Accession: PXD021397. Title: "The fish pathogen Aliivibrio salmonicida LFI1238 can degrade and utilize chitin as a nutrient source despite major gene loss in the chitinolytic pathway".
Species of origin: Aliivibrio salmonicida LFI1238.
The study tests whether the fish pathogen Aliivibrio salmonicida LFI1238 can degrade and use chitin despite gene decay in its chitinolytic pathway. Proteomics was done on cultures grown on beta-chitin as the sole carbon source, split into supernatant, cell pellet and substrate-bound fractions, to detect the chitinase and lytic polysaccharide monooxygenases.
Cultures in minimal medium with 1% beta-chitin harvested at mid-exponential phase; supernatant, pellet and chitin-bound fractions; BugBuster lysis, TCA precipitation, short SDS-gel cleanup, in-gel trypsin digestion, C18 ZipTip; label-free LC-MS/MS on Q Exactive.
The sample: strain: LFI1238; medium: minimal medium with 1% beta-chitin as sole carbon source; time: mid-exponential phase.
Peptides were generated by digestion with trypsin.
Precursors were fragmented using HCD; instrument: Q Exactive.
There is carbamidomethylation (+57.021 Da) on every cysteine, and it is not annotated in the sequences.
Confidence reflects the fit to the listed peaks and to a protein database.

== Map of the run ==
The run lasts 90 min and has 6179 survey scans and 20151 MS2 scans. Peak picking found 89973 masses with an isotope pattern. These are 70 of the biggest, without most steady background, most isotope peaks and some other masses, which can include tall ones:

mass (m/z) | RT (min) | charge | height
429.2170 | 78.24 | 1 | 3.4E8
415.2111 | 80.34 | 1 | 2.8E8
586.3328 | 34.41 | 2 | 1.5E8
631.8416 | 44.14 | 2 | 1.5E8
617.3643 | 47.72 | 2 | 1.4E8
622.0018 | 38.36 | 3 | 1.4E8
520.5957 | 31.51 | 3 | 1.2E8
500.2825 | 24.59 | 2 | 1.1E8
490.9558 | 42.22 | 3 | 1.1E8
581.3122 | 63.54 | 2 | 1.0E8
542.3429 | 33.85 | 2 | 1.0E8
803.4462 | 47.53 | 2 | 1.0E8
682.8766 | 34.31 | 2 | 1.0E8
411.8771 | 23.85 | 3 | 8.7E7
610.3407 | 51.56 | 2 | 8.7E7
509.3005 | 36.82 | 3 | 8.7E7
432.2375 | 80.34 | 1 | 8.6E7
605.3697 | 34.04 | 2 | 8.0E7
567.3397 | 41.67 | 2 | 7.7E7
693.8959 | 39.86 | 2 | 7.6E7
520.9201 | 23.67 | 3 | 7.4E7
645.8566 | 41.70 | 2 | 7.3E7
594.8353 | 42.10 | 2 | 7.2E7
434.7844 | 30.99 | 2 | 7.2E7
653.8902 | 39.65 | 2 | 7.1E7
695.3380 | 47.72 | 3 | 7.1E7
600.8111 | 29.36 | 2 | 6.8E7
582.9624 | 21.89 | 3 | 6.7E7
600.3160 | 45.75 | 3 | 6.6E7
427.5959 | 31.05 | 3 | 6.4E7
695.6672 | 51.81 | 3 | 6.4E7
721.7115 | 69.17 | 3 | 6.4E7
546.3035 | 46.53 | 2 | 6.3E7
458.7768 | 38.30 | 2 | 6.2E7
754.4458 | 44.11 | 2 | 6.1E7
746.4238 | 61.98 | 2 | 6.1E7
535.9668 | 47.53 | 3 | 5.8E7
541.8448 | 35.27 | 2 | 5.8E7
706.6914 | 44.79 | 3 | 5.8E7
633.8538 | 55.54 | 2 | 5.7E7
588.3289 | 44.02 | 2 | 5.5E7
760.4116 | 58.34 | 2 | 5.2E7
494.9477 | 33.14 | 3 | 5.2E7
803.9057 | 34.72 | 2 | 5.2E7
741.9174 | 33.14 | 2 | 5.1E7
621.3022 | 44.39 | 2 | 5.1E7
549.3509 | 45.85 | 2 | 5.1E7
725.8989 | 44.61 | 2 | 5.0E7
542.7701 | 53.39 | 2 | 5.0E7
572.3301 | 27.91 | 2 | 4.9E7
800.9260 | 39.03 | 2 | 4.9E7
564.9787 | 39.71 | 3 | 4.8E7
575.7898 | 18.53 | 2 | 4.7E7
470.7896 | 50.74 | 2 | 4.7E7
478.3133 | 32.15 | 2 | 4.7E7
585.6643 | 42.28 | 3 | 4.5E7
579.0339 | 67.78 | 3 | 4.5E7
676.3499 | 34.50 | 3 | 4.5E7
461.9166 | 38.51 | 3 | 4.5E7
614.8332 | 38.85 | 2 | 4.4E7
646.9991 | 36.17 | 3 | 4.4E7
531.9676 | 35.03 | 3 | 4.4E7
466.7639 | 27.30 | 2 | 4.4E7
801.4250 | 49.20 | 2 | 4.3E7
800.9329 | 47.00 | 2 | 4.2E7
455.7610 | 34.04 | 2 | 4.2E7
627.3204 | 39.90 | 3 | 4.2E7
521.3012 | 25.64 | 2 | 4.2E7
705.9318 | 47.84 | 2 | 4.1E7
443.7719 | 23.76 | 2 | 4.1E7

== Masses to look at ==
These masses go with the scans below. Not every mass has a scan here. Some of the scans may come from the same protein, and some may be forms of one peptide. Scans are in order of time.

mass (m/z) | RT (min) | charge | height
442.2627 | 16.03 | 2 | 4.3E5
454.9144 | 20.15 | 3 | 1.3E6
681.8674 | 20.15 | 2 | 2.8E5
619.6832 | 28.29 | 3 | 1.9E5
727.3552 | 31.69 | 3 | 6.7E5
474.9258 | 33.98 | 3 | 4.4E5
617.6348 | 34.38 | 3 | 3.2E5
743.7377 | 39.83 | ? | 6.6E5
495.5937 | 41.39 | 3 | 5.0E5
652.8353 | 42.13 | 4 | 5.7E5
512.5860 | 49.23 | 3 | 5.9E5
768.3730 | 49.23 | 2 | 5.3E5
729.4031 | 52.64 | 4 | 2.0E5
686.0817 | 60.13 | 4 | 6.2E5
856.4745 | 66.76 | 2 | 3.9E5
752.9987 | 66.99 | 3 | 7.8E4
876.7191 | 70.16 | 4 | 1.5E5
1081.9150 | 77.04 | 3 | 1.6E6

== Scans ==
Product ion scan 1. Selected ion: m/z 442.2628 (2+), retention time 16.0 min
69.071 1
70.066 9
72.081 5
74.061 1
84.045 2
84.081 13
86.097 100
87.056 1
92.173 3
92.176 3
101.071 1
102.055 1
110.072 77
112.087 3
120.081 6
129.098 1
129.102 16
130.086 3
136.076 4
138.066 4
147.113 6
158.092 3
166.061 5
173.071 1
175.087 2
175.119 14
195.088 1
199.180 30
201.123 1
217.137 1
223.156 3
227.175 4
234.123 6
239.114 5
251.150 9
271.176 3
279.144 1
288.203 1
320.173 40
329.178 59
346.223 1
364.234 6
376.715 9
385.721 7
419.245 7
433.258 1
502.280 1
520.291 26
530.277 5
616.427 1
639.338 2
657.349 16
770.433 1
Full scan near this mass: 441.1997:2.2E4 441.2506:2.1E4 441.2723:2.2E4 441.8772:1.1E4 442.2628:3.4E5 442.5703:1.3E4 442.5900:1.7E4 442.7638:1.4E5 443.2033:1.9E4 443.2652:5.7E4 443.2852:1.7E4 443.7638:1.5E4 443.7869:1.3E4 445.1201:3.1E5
Best candidate: ILHTMIR
Match confidence: very strong, 99%
From: Lactoylglutathione lyase (gloA, B6ENQ6)
Matched peaks: y1 (175.119); y2 (288.203); y3 (419.245); y4 (520.291); y5 (657.349); y5++ (329.178); y6 (770.433); y6++ (385.721); b2 (227.175); b3 (364.234); y1-NH3 (158.092); y2-NH3 (271.176); y4-H2O (502.280); y5-H2O (639.338); y5-H2O++ (320.173); y6-H2O++ (376.715); b3-H2O (346.223); a2 (199.180); parent-H2O++ (433.258); LH-CO internal (223.156); HT internal (239.114); LH internal (251.150); imm. T (74.061); imm. L/I (86.097); imm. H (110.072); imm. R-NH3 (112.087)

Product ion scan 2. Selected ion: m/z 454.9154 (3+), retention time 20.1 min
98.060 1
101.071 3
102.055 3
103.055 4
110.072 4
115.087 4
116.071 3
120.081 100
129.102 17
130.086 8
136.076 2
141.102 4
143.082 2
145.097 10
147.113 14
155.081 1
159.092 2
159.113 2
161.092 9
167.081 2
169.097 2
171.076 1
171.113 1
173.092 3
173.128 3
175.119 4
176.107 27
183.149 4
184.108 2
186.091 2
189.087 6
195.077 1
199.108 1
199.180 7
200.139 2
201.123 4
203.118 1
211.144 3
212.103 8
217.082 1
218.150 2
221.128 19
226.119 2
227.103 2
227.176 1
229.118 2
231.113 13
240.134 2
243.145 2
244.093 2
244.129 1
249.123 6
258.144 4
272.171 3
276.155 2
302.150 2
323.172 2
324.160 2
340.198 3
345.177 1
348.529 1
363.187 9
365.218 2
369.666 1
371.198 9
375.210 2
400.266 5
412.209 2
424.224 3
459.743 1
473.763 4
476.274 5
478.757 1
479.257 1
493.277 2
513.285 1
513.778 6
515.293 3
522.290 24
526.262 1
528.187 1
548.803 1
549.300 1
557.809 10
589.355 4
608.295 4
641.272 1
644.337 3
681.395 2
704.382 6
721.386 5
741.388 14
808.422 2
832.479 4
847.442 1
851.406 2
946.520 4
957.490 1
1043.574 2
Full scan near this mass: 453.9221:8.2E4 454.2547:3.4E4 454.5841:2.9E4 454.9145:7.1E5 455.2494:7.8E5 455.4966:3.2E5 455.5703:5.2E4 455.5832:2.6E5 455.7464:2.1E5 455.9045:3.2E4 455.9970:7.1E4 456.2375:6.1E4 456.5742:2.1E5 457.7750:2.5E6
Best candidate: FTAPNKDILSEK
Match confidence: very strong, 99%
From: S-ribosylhomocysteine lyase (luxS, B6EGB5)
Matched peaks: y1 (147.113); y2 (276.155); y3 (363.187); y4 (476.274); y5 (589.355); y6 (704.382); y7 (832.479); y8 (946.520); y8++ (473.763); y9 (1043.574); y9++ (522.290); y9+++ (348.529); y10++ (557.809); b2 (249.123); y1-H2O (129.102); y1-NH3 (130.086); y2-H2O (258.144); y3-H2O (345.177); y3-H2O++ (173.092); y9-H2O++ (513.285); y9-NH3++ (513.778); y10-H2O++ (548.803); y10-NH3++ (549.300); b2-H2O (231.113); b3-H2O (302.150); a2 (221.128); AP-CO internal (141.102); AP internal (169.097); LS-CO internal (173.128); PN-CO internal (184.108); SE-CO internal (189.087); IL-CO internal (199.180); LS internal (201.123); PN internal (212.103); SE internal (217.082); IL internal (227.176); DI internal (229.118); NK internal (243.145); KD internal (244.129); PNK internal (340.198); PNKDIL internal (681.395); imm. E (102.055); imm. F (120.081)

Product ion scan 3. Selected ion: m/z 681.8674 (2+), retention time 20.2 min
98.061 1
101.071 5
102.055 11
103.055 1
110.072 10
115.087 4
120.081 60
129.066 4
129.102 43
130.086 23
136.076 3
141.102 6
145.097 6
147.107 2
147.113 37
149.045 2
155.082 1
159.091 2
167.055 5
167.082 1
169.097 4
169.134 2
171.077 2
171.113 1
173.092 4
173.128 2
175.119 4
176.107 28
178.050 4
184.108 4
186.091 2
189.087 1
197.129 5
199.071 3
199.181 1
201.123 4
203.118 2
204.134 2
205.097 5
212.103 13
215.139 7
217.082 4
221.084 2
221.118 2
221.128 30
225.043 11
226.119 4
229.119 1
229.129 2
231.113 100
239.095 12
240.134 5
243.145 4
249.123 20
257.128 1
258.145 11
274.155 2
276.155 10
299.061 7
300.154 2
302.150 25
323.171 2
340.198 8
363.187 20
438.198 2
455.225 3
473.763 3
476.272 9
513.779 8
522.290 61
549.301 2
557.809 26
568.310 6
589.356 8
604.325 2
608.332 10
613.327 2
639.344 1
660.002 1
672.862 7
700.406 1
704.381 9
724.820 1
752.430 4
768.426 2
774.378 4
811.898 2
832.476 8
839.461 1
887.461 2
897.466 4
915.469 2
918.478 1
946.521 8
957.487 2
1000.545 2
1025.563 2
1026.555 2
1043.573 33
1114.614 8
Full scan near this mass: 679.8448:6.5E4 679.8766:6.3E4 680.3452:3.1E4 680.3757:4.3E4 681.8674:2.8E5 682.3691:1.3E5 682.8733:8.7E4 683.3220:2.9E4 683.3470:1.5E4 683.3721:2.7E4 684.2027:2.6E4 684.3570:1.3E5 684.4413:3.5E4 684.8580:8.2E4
Same neutral mass as scan 2, in a different charge state and at about the same time. The peaks in common include scan 2's y5, y6, y7, y8, y8++, y9, y9++ and y10++.
Best candidate: FTAPNKDILSEK
Match confidence: very strong, 99%
From: S-ribosylhomocysteine lyase (luxS, B6EGB5)
Matched peaks: y1 (147.113); y2 (276.155); y3 (363.187); y4 (476.272); y5 (589.356); y6 (704.381); y7 (832.476); y8 (946.521); y8++ (473.763); y9 (1043.573); y9++ (522.290); y10 (1114.614); y10++ (557.809); y11++ (608.332); b2 (249.123); b7 (774.378); b8 (887.461); b9 (1000.545); y1-H2O (129.102); y1-NH3 (130.086); y2-H2O (258.145); y9-H2O (1025.563); y9-NH3 (1026.555); y9-NH3++ (513.779); y10-NH3++ (549.301); b2-H2O (231.113); b3-H2O (302.150); a2 (221.128); parent-H2O++ (672.862); AP-CO internal (141.102); TA-CO internal (145.097); TA-H2O internal (155.082); AP internal (169.097); TA internal (173.092); LS-CO internal (173.128); PN-CO internal (184.108); SE-CO internal (189.087); SE-H2O internal (199.071); LS internal (201.123); PN internal (212.103); SE internal (217.082); DI internal (229.119); NK internal (243.145); PNK internal (340.198); PNKD internal (455.225); PNKDI internal (568.310); imm. E (102.055); imm. F (120.081)

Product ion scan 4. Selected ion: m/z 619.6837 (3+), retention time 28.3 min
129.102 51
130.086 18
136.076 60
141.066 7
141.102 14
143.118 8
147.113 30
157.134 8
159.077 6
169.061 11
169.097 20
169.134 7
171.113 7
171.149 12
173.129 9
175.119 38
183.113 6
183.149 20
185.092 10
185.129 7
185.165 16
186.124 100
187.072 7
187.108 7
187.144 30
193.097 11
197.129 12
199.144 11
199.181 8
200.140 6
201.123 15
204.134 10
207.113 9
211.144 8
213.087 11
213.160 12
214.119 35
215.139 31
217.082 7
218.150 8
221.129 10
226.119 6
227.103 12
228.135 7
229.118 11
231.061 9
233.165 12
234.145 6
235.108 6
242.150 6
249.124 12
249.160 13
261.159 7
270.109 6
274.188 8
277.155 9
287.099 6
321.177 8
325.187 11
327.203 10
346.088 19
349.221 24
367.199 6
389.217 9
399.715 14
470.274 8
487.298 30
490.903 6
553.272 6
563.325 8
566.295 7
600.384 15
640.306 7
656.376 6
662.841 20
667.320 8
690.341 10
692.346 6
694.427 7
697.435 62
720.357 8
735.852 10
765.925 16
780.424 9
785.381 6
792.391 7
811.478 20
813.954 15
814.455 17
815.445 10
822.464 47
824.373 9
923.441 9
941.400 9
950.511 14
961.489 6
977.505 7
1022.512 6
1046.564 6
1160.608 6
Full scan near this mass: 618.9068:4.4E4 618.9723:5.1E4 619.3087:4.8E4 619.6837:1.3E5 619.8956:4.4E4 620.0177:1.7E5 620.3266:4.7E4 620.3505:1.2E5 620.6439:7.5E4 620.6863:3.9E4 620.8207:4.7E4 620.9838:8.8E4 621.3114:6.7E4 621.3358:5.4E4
Best candidate: no reliable match

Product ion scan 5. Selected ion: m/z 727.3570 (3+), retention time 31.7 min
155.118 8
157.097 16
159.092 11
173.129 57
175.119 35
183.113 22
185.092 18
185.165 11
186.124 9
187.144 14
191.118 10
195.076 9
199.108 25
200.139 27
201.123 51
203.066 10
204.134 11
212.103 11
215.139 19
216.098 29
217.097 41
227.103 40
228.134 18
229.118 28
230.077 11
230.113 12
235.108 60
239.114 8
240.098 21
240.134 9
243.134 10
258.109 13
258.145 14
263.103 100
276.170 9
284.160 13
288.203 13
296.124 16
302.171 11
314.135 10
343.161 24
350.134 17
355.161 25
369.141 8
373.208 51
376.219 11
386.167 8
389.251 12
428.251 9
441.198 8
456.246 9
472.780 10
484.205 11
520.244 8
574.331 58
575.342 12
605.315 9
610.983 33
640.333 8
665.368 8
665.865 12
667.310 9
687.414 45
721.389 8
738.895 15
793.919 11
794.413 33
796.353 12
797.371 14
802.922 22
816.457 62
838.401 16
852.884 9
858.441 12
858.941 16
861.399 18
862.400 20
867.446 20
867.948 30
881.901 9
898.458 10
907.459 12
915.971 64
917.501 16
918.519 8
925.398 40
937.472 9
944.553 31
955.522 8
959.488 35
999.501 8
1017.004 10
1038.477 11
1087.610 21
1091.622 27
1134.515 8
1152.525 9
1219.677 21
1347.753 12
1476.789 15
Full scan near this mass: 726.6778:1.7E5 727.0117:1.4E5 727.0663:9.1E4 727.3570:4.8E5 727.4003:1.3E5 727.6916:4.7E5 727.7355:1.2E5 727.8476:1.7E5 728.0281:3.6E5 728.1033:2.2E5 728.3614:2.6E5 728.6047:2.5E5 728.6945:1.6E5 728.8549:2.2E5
Best candidate: FDSPEQEQQFKELGQTLR
Match confidence: very strong, 99%
From: Cytochrome c-type biogenesis protein (ccmH, B6EJ32)
Matched peaks: y1 (175.119); y2 (288.203); y3 (389.251); y5 (574.331); y6 (687.414); y7 (816.457); y8 (944.553); y8++ (472.780); y9 (1091.622); y10 (1219.677); y12 (1476.789); y12++ (738.895); y13++ (802.922); y14++ (867.446); y15++ (915.971); y15+++ (610.983); y16++ (959.488); y17++ (1017.004); b2 (263.103); b3 (350.134); y3-H2O++ (186.124); y11-H2O++ (665.368); y11-NH3++ (665.865); y13-H2O++ (793.919); y13-NH3++ (794.413); y14-H2O++ (858.441); y15-NH3++ (907.459); a2 (235.108); SP-CO internal (157.097); SP internal (185.092); TL-CO internal (187.144); PE-CO internal (199.108); DS internal (203.066); QT-H2O internal (212.103); TL internal (215.139); PE internal (227.103); QT internal (230.113); EQ-H2O internal (240.098); KE-H2O internal (240.134); EL internal (243.134); EQ internal (258.109); KE internal (258.145); FK internal (276.170); SPE-H2O internal (296.124); SPE internal (314.135); PEQ internal (355.161); QEQ internal (386.167); KELG internal (428.251); PEQE internal (484.205); y14-H2O++ M+1 (858.941); y14++ M+1 (867.948)

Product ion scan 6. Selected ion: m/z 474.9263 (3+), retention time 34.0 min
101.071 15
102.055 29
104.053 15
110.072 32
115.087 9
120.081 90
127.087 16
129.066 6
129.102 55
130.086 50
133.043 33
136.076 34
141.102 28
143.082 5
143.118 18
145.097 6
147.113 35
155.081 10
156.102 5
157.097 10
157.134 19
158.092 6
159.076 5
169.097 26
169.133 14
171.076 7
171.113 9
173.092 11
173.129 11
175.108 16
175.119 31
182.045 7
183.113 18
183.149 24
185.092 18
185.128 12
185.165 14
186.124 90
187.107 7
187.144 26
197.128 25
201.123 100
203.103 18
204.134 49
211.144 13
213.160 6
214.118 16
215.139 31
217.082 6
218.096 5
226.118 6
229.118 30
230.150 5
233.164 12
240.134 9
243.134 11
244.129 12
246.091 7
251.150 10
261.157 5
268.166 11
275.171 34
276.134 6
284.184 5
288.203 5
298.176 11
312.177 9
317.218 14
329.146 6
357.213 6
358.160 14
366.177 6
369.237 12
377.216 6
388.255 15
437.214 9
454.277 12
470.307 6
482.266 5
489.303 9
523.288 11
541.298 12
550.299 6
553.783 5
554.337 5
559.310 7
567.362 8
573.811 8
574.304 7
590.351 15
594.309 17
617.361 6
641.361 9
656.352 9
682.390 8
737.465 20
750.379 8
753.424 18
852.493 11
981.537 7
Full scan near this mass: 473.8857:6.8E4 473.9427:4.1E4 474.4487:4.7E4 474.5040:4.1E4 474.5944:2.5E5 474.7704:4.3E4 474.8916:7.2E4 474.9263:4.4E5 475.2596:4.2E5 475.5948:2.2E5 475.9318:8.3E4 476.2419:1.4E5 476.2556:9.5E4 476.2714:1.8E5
Best candidate: NVDIEVADIHLGK
Match confidence: very strong, 99%
From: Probable membrane permease (VSAL_I1198, B6EJL9)
Matched peaks: y1 (147.113); y2 (204.134); y3 (317.218); y4 (454.277); y5 (567.362); y5++ (284.184); y6 (682.390); y7 (753.424); y7++ (377.216); y8 (852.493); y9 (981.537); b2 (214.118); b3 (329.146); b10++ (553.783); y1-H2O (129.102); y1-NH3 (130.086); y2-NH3 (187.107); y9-H2O++ (482.266); a2 (186.124); DIE internal (358.160); DIH internal (366.177); ADIH internal (437.214); imm. E (102.055); imm. H (110.072)

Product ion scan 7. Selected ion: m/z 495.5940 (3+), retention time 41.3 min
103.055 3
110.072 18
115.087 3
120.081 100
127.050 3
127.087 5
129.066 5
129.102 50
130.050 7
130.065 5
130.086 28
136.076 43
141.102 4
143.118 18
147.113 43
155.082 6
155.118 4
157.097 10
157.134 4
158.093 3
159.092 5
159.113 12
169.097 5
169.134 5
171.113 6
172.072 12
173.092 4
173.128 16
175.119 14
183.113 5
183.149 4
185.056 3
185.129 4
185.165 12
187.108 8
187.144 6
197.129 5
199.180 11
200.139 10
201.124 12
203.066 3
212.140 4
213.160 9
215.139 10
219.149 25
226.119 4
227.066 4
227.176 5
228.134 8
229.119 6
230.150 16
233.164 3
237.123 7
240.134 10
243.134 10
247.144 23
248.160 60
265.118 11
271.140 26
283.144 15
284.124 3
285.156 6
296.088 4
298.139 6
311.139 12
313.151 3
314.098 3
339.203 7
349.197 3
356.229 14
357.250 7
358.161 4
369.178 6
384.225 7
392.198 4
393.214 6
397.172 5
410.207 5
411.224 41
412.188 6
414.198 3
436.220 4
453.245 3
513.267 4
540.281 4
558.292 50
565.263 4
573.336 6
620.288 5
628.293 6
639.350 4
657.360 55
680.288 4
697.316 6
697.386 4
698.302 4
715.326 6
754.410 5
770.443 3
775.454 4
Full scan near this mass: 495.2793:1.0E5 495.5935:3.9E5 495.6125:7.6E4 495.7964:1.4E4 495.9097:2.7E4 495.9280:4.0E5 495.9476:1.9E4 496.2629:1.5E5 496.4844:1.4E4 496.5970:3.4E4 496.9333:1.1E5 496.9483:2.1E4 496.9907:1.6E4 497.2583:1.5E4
Best candidate: VGNLEDSIVFYTK
Match confidence: very strong, 99%
From: Lactoylglutathione lyase (gloA, B6ENQ6)
Matched peaks: y1 (147.113); y2 (248.160); y3 (411.224); y4 (558.292); y5 (657.360); y6 (770.443); b2 (157.097); b3 (271.140); b4 (384.225); b5 (513.267); b6 (628.293); b7 (715.326); y1-NH3 (130.086); y2-H2O (230.150); y3-H2O (393.214); y4-H2O (540.281); y5-H2O (639.350); b7-H2O (697.316); b7-NH3 (698.302); a2 (129.102); a4 (356.229); GN internal (172.072); SI-CO internal (173.128); SI-H2O internal (183.113); DS-H2O internal (185.056); IV-CO internal (185.165); NL-CO internal (200.139); SI internal (201.124); DS internal (203.066); IV internal (213.160); LE-CO internal (215.139); VF-CO internal (219.149); NL internal (228.134); YT-CO internal (237.123); LE internal (243.134); VF internal (247.144); YT internal (265.118); FY-CO internal (283.144); GNL internal (285.156); FY internal (311.139); LED internal (358.161); VFY internal (410.207); FYT internal (412.188); GNLE internal (414.198); imm. F (120.081); imm. Y (136.076)

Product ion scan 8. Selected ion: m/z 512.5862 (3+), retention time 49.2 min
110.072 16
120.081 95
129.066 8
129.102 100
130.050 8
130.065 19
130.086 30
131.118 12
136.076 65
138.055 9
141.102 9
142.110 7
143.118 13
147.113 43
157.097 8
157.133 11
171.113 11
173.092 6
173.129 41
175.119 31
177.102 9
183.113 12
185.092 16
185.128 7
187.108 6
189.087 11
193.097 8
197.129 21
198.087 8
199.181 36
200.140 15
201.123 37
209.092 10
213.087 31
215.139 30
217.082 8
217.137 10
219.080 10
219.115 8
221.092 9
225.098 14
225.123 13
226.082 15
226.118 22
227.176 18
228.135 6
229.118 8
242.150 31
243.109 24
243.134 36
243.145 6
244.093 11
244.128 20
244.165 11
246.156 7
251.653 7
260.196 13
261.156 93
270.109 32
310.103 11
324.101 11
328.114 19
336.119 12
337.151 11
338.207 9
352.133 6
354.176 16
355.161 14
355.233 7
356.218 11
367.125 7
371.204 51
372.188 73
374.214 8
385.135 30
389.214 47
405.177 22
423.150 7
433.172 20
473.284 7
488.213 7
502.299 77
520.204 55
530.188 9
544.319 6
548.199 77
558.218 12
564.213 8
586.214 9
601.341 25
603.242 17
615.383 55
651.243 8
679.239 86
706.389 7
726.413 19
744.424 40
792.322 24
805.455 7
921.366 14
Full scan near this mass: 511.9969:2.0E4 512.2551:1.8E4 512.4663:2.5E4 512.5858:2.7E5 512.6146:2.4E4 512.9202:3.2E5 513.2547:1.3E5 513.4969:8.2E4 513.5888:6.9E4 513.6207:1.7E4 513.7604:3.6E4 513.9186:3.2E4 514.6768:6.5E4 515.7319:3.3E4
Best candidate: DPDGYMIELIQNK
Match confidence: very strong, 98%
From: Lactoylglutathione lyase (gloA, B6ENQ6)
Matched peaks: y1 (147.113); y2 (261.156); y3 (389.214); y4 (502.299); y4++ (251.653); y5 (615.383); y6 (744.424); b2 (213.087); b3 (328.114); b4 (385.135); b5 (548.199); b6 (679.239); b7 (792.322); b8 (921.366); y1-H2O (129.102); y1-NH3 (130.086); y2-H2O (243.145); y2-NH3 (244.128); y3-H2O (371.204); y3-NH3 (372.188); y6-H2O (726.413); b3-H2O (310.103); b4-H2O (367.125); b5-H2O (530.188); a2 (185.092); a5 (520.204); a6 (651.243); GY-CO internal (193.097); LI-CO internal (199.181); IE-CO internal (215.139); GY internal (221.092); IE-H2O internal (225.123); LI internal (227.176); IQ internal (242.150); QN internal (243.109); IE internal (243.134); PDG internal (270.109); DGY internal (336.119); IEL-H2O internal (338.207); GYM internal (352.133); LIQ internal (355.233); IEL internal (356.218); PDGY internal (433.172); PDGYM internal (564.213); imm. Y (136.076)

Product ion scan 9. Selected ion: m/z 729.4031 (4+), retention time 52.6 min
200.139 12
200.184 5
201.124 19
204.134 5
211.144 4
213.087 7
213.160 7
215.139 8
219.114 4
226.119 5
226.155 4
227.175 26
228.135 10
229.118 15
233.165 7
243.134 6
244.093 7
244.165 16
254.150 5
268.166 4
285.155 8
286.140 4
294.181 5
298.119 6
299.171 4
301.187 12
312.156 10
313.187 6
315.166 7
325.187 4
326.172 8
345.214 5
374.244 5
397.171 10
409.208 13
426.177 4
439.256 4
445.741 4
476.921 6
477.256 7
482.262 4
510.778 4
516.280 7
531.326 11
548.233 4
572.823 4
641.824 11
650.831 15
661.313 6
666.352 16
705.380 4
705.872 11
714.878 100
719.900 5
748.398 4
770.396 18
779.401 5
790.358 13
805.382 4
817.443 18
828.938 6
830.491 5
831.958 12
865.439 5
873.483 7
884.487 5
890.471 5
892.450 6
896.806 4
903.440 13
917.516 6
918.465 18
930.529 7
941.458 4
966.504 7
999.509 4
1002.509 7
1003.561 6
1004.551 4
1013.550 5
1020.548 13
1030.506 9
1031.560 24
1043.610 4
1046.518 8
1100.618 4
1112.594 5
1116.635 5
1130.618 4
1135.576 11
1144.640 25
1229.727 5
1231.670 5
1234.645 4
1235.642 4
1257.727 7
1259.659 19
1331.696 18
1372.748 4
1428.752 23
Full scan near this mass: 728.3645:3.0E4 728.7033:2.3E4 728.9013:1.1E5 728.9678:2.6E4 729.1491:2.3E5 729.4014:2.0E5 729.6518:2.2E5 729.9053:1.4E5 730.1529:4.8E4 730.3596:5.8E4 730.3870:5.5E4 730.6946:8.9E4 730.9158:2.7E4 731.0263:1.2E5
Best candidate: no confident match

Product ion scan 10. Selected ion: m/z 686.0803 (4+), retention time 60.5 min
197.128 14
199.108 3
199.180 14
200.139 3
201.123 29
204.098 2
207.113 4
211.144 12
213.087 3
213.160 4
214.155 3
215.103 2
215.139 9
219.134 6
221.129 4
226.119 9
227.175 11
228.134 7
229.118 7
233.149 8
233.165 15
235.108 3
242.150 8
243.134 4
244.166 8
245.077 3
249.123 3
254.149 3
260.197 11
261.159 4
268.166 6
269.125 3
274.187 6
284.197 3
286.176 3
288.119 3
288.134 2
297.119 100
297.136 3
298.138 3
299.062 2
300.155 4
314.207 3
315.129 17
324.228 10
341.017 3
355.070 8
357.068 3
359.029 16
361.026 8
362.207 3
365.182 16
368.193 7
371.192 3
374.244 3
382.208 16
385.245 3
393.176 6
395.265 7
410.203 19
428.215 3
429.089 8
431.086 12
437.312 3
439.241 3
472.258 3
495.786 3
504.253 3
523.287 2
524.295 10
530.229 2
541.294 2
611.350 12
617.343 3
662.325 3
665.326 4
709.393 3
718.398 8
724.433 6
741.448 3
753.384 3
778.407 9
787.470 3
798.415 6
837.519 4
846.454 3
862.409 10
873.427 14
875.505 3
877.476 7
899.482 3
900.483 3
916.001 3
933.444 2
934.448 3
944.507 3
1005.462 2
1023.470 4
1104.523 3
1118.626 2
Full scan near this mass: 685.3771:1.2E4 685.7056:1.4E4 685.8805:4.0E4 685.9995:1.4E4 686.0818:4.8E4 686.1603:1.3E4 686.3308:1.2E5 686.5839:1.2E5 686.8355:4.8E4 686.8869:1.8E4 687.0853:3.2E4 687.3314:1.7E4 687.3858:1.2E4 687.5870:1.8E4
Best candidate: no confident match

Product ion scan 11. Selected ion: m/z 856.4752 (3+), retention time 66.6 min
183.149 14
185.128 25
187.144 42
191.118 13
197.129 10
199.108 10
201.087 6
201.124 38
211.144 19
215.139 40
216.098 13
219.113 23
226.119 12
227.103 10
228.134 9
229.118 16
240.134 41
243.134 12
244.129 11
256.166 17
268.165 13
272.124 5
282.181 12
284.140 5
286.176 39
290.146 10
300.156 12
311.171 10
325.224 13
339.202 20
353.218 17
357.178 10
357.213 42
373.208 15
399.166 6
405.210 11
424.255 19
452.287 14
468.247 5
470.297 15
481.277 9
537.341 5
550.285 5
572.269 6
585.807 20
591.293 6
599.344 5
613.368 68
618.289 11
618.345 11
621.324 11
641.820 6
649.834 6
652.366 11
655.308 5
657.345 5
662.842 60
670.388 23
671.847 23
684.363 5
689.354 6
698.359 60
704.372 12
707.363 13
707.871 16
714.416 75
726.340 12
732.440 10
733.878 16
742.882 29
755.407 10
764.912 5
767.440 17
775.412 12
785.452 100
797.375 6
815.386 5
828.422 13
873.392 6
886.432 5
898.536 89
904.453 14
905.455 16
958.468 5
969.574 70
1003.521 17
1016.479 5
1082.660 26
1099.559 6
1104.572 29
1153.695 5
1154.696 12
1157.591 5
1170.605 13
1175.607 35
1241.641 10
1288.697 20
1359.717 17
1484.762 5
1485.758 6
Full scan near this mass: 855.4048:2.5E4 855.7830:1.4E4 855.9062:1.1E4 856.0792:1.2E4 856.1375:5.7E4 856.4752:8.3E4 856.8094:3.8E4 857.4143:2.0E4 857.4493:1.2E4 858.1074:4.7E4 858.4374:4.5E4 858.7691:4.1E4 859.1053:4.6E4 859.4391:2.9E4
Best candidate: not identified

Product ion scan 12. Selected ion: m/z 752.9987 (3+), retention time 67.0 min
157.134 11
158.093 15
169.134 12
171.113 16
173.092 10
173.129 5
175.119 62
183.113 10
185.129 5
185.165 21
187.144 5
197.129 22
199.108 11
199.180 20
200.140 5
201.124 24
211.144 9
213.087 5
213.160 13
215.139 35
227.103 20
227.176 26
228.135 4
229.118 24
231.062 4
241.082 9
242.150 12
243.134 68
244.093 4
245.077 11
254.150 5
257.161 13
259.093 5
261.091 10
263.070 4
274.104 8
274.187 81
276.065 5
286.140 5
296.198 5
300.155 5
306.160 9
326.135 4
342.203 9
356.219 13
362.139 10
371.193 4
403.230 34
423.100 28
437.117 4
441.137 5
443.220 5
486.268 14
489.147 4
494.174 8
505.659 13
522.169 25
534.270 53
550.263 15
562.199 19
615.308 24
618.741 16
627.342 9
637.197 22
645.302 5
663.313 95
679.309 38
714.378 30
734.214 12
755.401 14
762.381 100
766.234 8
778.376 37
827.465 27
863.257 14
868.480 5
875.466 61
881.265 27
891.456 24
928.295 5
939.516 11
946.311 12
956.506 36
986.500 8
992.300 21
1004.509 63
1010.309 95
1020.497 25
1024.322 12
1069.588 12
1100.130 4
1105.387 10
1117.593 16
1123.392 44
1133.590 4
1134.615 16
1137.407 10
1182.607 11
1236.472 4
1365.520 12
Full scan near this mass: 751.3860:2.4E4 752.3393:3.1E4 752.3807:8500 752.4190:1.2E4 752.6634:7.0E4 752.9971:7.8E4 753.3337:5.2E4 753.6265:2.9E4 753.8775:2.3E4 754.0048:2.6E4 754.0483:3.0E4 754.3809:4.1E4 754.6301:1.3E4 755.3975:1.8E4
Best candidate: unknown

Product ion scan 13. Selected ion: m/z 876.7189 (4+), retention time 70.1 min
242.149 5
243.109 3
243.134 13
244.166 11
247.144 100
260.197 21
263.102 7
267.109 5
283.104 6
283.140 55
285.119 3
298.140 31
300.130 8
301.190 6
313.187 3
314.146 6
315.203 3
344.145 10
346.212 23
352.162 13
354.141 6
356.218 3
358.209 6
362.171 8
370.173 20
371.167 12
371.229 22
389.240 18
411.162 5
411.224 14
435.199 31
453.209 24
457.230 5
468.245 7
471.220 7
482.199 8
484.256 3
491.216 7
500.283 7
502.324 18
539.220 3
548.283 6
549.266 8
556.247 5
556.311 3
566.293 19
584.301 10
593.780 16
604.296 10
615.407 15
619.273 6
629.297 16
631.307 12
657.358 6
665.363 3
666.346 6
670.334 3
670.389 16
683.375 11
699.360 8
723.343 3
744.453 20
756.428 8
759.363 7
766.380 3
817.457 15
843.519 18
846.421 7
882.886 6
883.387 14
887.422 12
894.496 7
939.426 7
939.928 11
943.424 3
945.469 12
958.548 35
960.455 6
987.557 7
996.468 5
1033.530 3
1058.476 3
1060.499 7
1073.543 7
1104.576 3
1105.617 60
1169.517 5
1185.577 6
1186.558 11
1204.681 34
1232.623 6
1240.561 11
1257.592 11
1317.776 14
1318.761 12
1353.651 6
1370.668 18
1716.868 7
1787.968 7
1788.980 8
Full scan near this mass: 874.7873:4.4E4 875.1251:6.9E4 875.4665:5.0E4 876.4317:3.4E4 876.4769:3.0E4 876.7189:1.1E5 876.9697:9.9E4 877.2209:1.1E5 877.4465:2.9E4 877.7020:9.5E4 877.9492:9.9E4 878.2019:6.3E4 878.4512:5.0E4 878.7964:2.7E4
Best candidate: FVVPAELGYGAQGNQAIPANSTLVFDVELLEIK via the M+1 peak
Match confidence: strong, 90%
From: Peptidyl-prolyl cis-trans isomerase (fkpA, B6EPR0)
Matched peaks: y2 (260.197); y3 (389.240); y4 (502.324); y5 (615.407); y6 (744.453); y7 (843.519); y8 (958.548); y9 (1105.617); y10 (1204.681); y11 (1317.776); y16 (1787.968); y16++ (894.496); b2 (247.144); b3 (346.212); b7 (756.428); b10 (1033.530); b11 (1104.576); b12 (1232.623); y3-H2O (371.229); PAN internal (283.140); PAE internal (298.140); QGN internal (300.130); QAI internal (313.187); NQA internal (314.146); DVE internal (344.145); ELL internal (356.218); VFD internal (362.171); PANS internal (370.173); AQGN internal (371.167); PAEL internal (411.224); DVEL internal (457.230); PAELG internal (468.245); PANST internal (471.220); FDVE internal (491.216); PANSTL internal (584.301); PAELGY internal (631.307); y16 M+1 (1788.980)
Apparently also in the isolation window: FAGDDLPSTDVSASVAMADKLDTLVGIFGIGQAPK, charge 4, m/z 877.45; its peaks: y2 (244.166); y3 (315.203); y5 (500.283); b6 (619.273); y7 (670.389); y8 (817.457); y10 (987.557)

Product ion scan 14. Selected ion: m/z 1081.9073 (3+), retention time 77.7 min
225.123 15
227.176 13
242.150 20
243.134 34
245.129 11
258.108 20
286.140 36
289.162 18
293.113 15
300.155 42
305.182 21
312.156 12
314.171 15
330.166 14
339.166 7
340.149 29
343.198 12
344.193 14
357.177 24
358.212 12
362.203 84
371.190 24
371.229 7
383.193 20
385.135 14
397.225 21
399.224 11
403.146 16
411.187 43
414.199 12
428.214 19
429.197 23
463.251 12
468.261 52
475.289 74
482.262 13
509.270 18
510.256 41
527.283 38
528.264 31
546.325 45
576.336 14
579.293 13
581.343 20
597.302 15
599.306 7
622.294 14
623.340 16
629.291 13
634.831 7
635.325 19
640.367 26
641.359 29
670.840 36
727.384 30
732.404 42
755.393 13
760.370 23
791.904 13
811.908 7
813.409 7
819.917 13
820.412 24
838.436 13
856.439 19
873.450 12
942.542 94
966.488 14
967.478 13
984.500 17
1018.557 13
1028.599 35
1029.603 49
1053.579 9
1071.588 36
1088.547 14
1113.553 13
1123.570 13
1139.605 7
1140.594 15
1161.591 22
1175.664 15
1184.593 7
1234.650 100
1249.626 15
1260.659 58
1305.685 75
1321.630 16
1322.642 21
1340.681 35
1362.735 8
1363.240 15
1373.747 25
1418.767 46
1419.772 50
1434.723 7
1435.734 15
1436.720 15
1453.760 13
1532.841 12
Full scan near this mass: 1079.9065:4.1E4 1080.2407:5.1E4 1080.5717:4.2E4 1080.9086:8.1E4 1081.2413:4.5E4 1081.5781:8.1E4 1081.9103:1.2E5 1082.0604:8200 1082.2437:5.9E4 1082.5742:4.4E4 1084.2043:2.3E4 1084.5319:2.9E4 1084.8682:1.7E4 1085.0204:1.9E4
Best candidate: unassigned
Several fragments fit a peptide of similar m/z: QLDAVINTQGVEALEGAIIAYEPIWAIGTGK, charge 3, m/z 1080.91; its peaks: b2 (242.150); y3 (305.182); b3 (357.177); y4 (362.203); b4 (428.214); y5 (475.289); b5 (527.283); y6 (546.325); b6 (640.367); y7 (732.404); y9 (942.542); y10 (1071.588); b11 (1139.605); y11 (1234.650); y12 (1305.685); y13 (1418.767)

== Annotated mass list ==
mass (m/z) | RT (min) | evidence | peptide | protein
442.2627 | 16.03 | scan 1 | ILHTMIR | gloA
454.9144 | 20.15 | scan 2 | FTAPNKDILSEK | luxS
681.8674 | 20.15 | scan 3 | FTAPNKDILSEK | luxS
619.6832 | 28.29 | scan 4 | unknown | -
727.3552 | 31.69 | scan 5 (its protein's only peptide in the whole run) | FDSPEQEQQFKELGQTLR | ccmH (rests on one peptide)
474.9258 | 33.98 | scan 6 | NVDIEVADIHLGK | Probable membrane permease (B6EJL9)
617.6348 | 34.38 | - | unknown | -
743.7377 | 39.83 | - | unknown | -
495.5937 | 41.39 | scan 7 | VGNLEDSIVFYTK | gloA
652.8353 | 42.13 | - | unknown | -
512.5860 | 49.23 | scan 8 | DPDGYMIELIQNK | gloA
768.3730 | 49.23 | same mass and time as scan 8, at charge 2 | DPDGYMIELIQNK | gloA
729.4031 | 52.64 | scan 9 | unknown | -
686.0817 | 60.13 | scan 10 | unknown | -
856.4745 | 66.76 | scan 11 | unknown | -
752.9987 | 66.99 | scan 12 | unknown | -
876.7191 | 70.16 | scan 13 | FVVPAELGYGAQGNQAIPANSTLVFDVELLEIK via the M+1 peak | fkpA
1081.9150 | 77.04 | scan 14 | unknown | -

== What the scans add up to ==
- Scans 1, 7 and 8: 3 peptides of Lactoylglutathione lyase (gloA, B6ENQ6). These scans cover residues 6-25 and 118-130 of its 138 residues.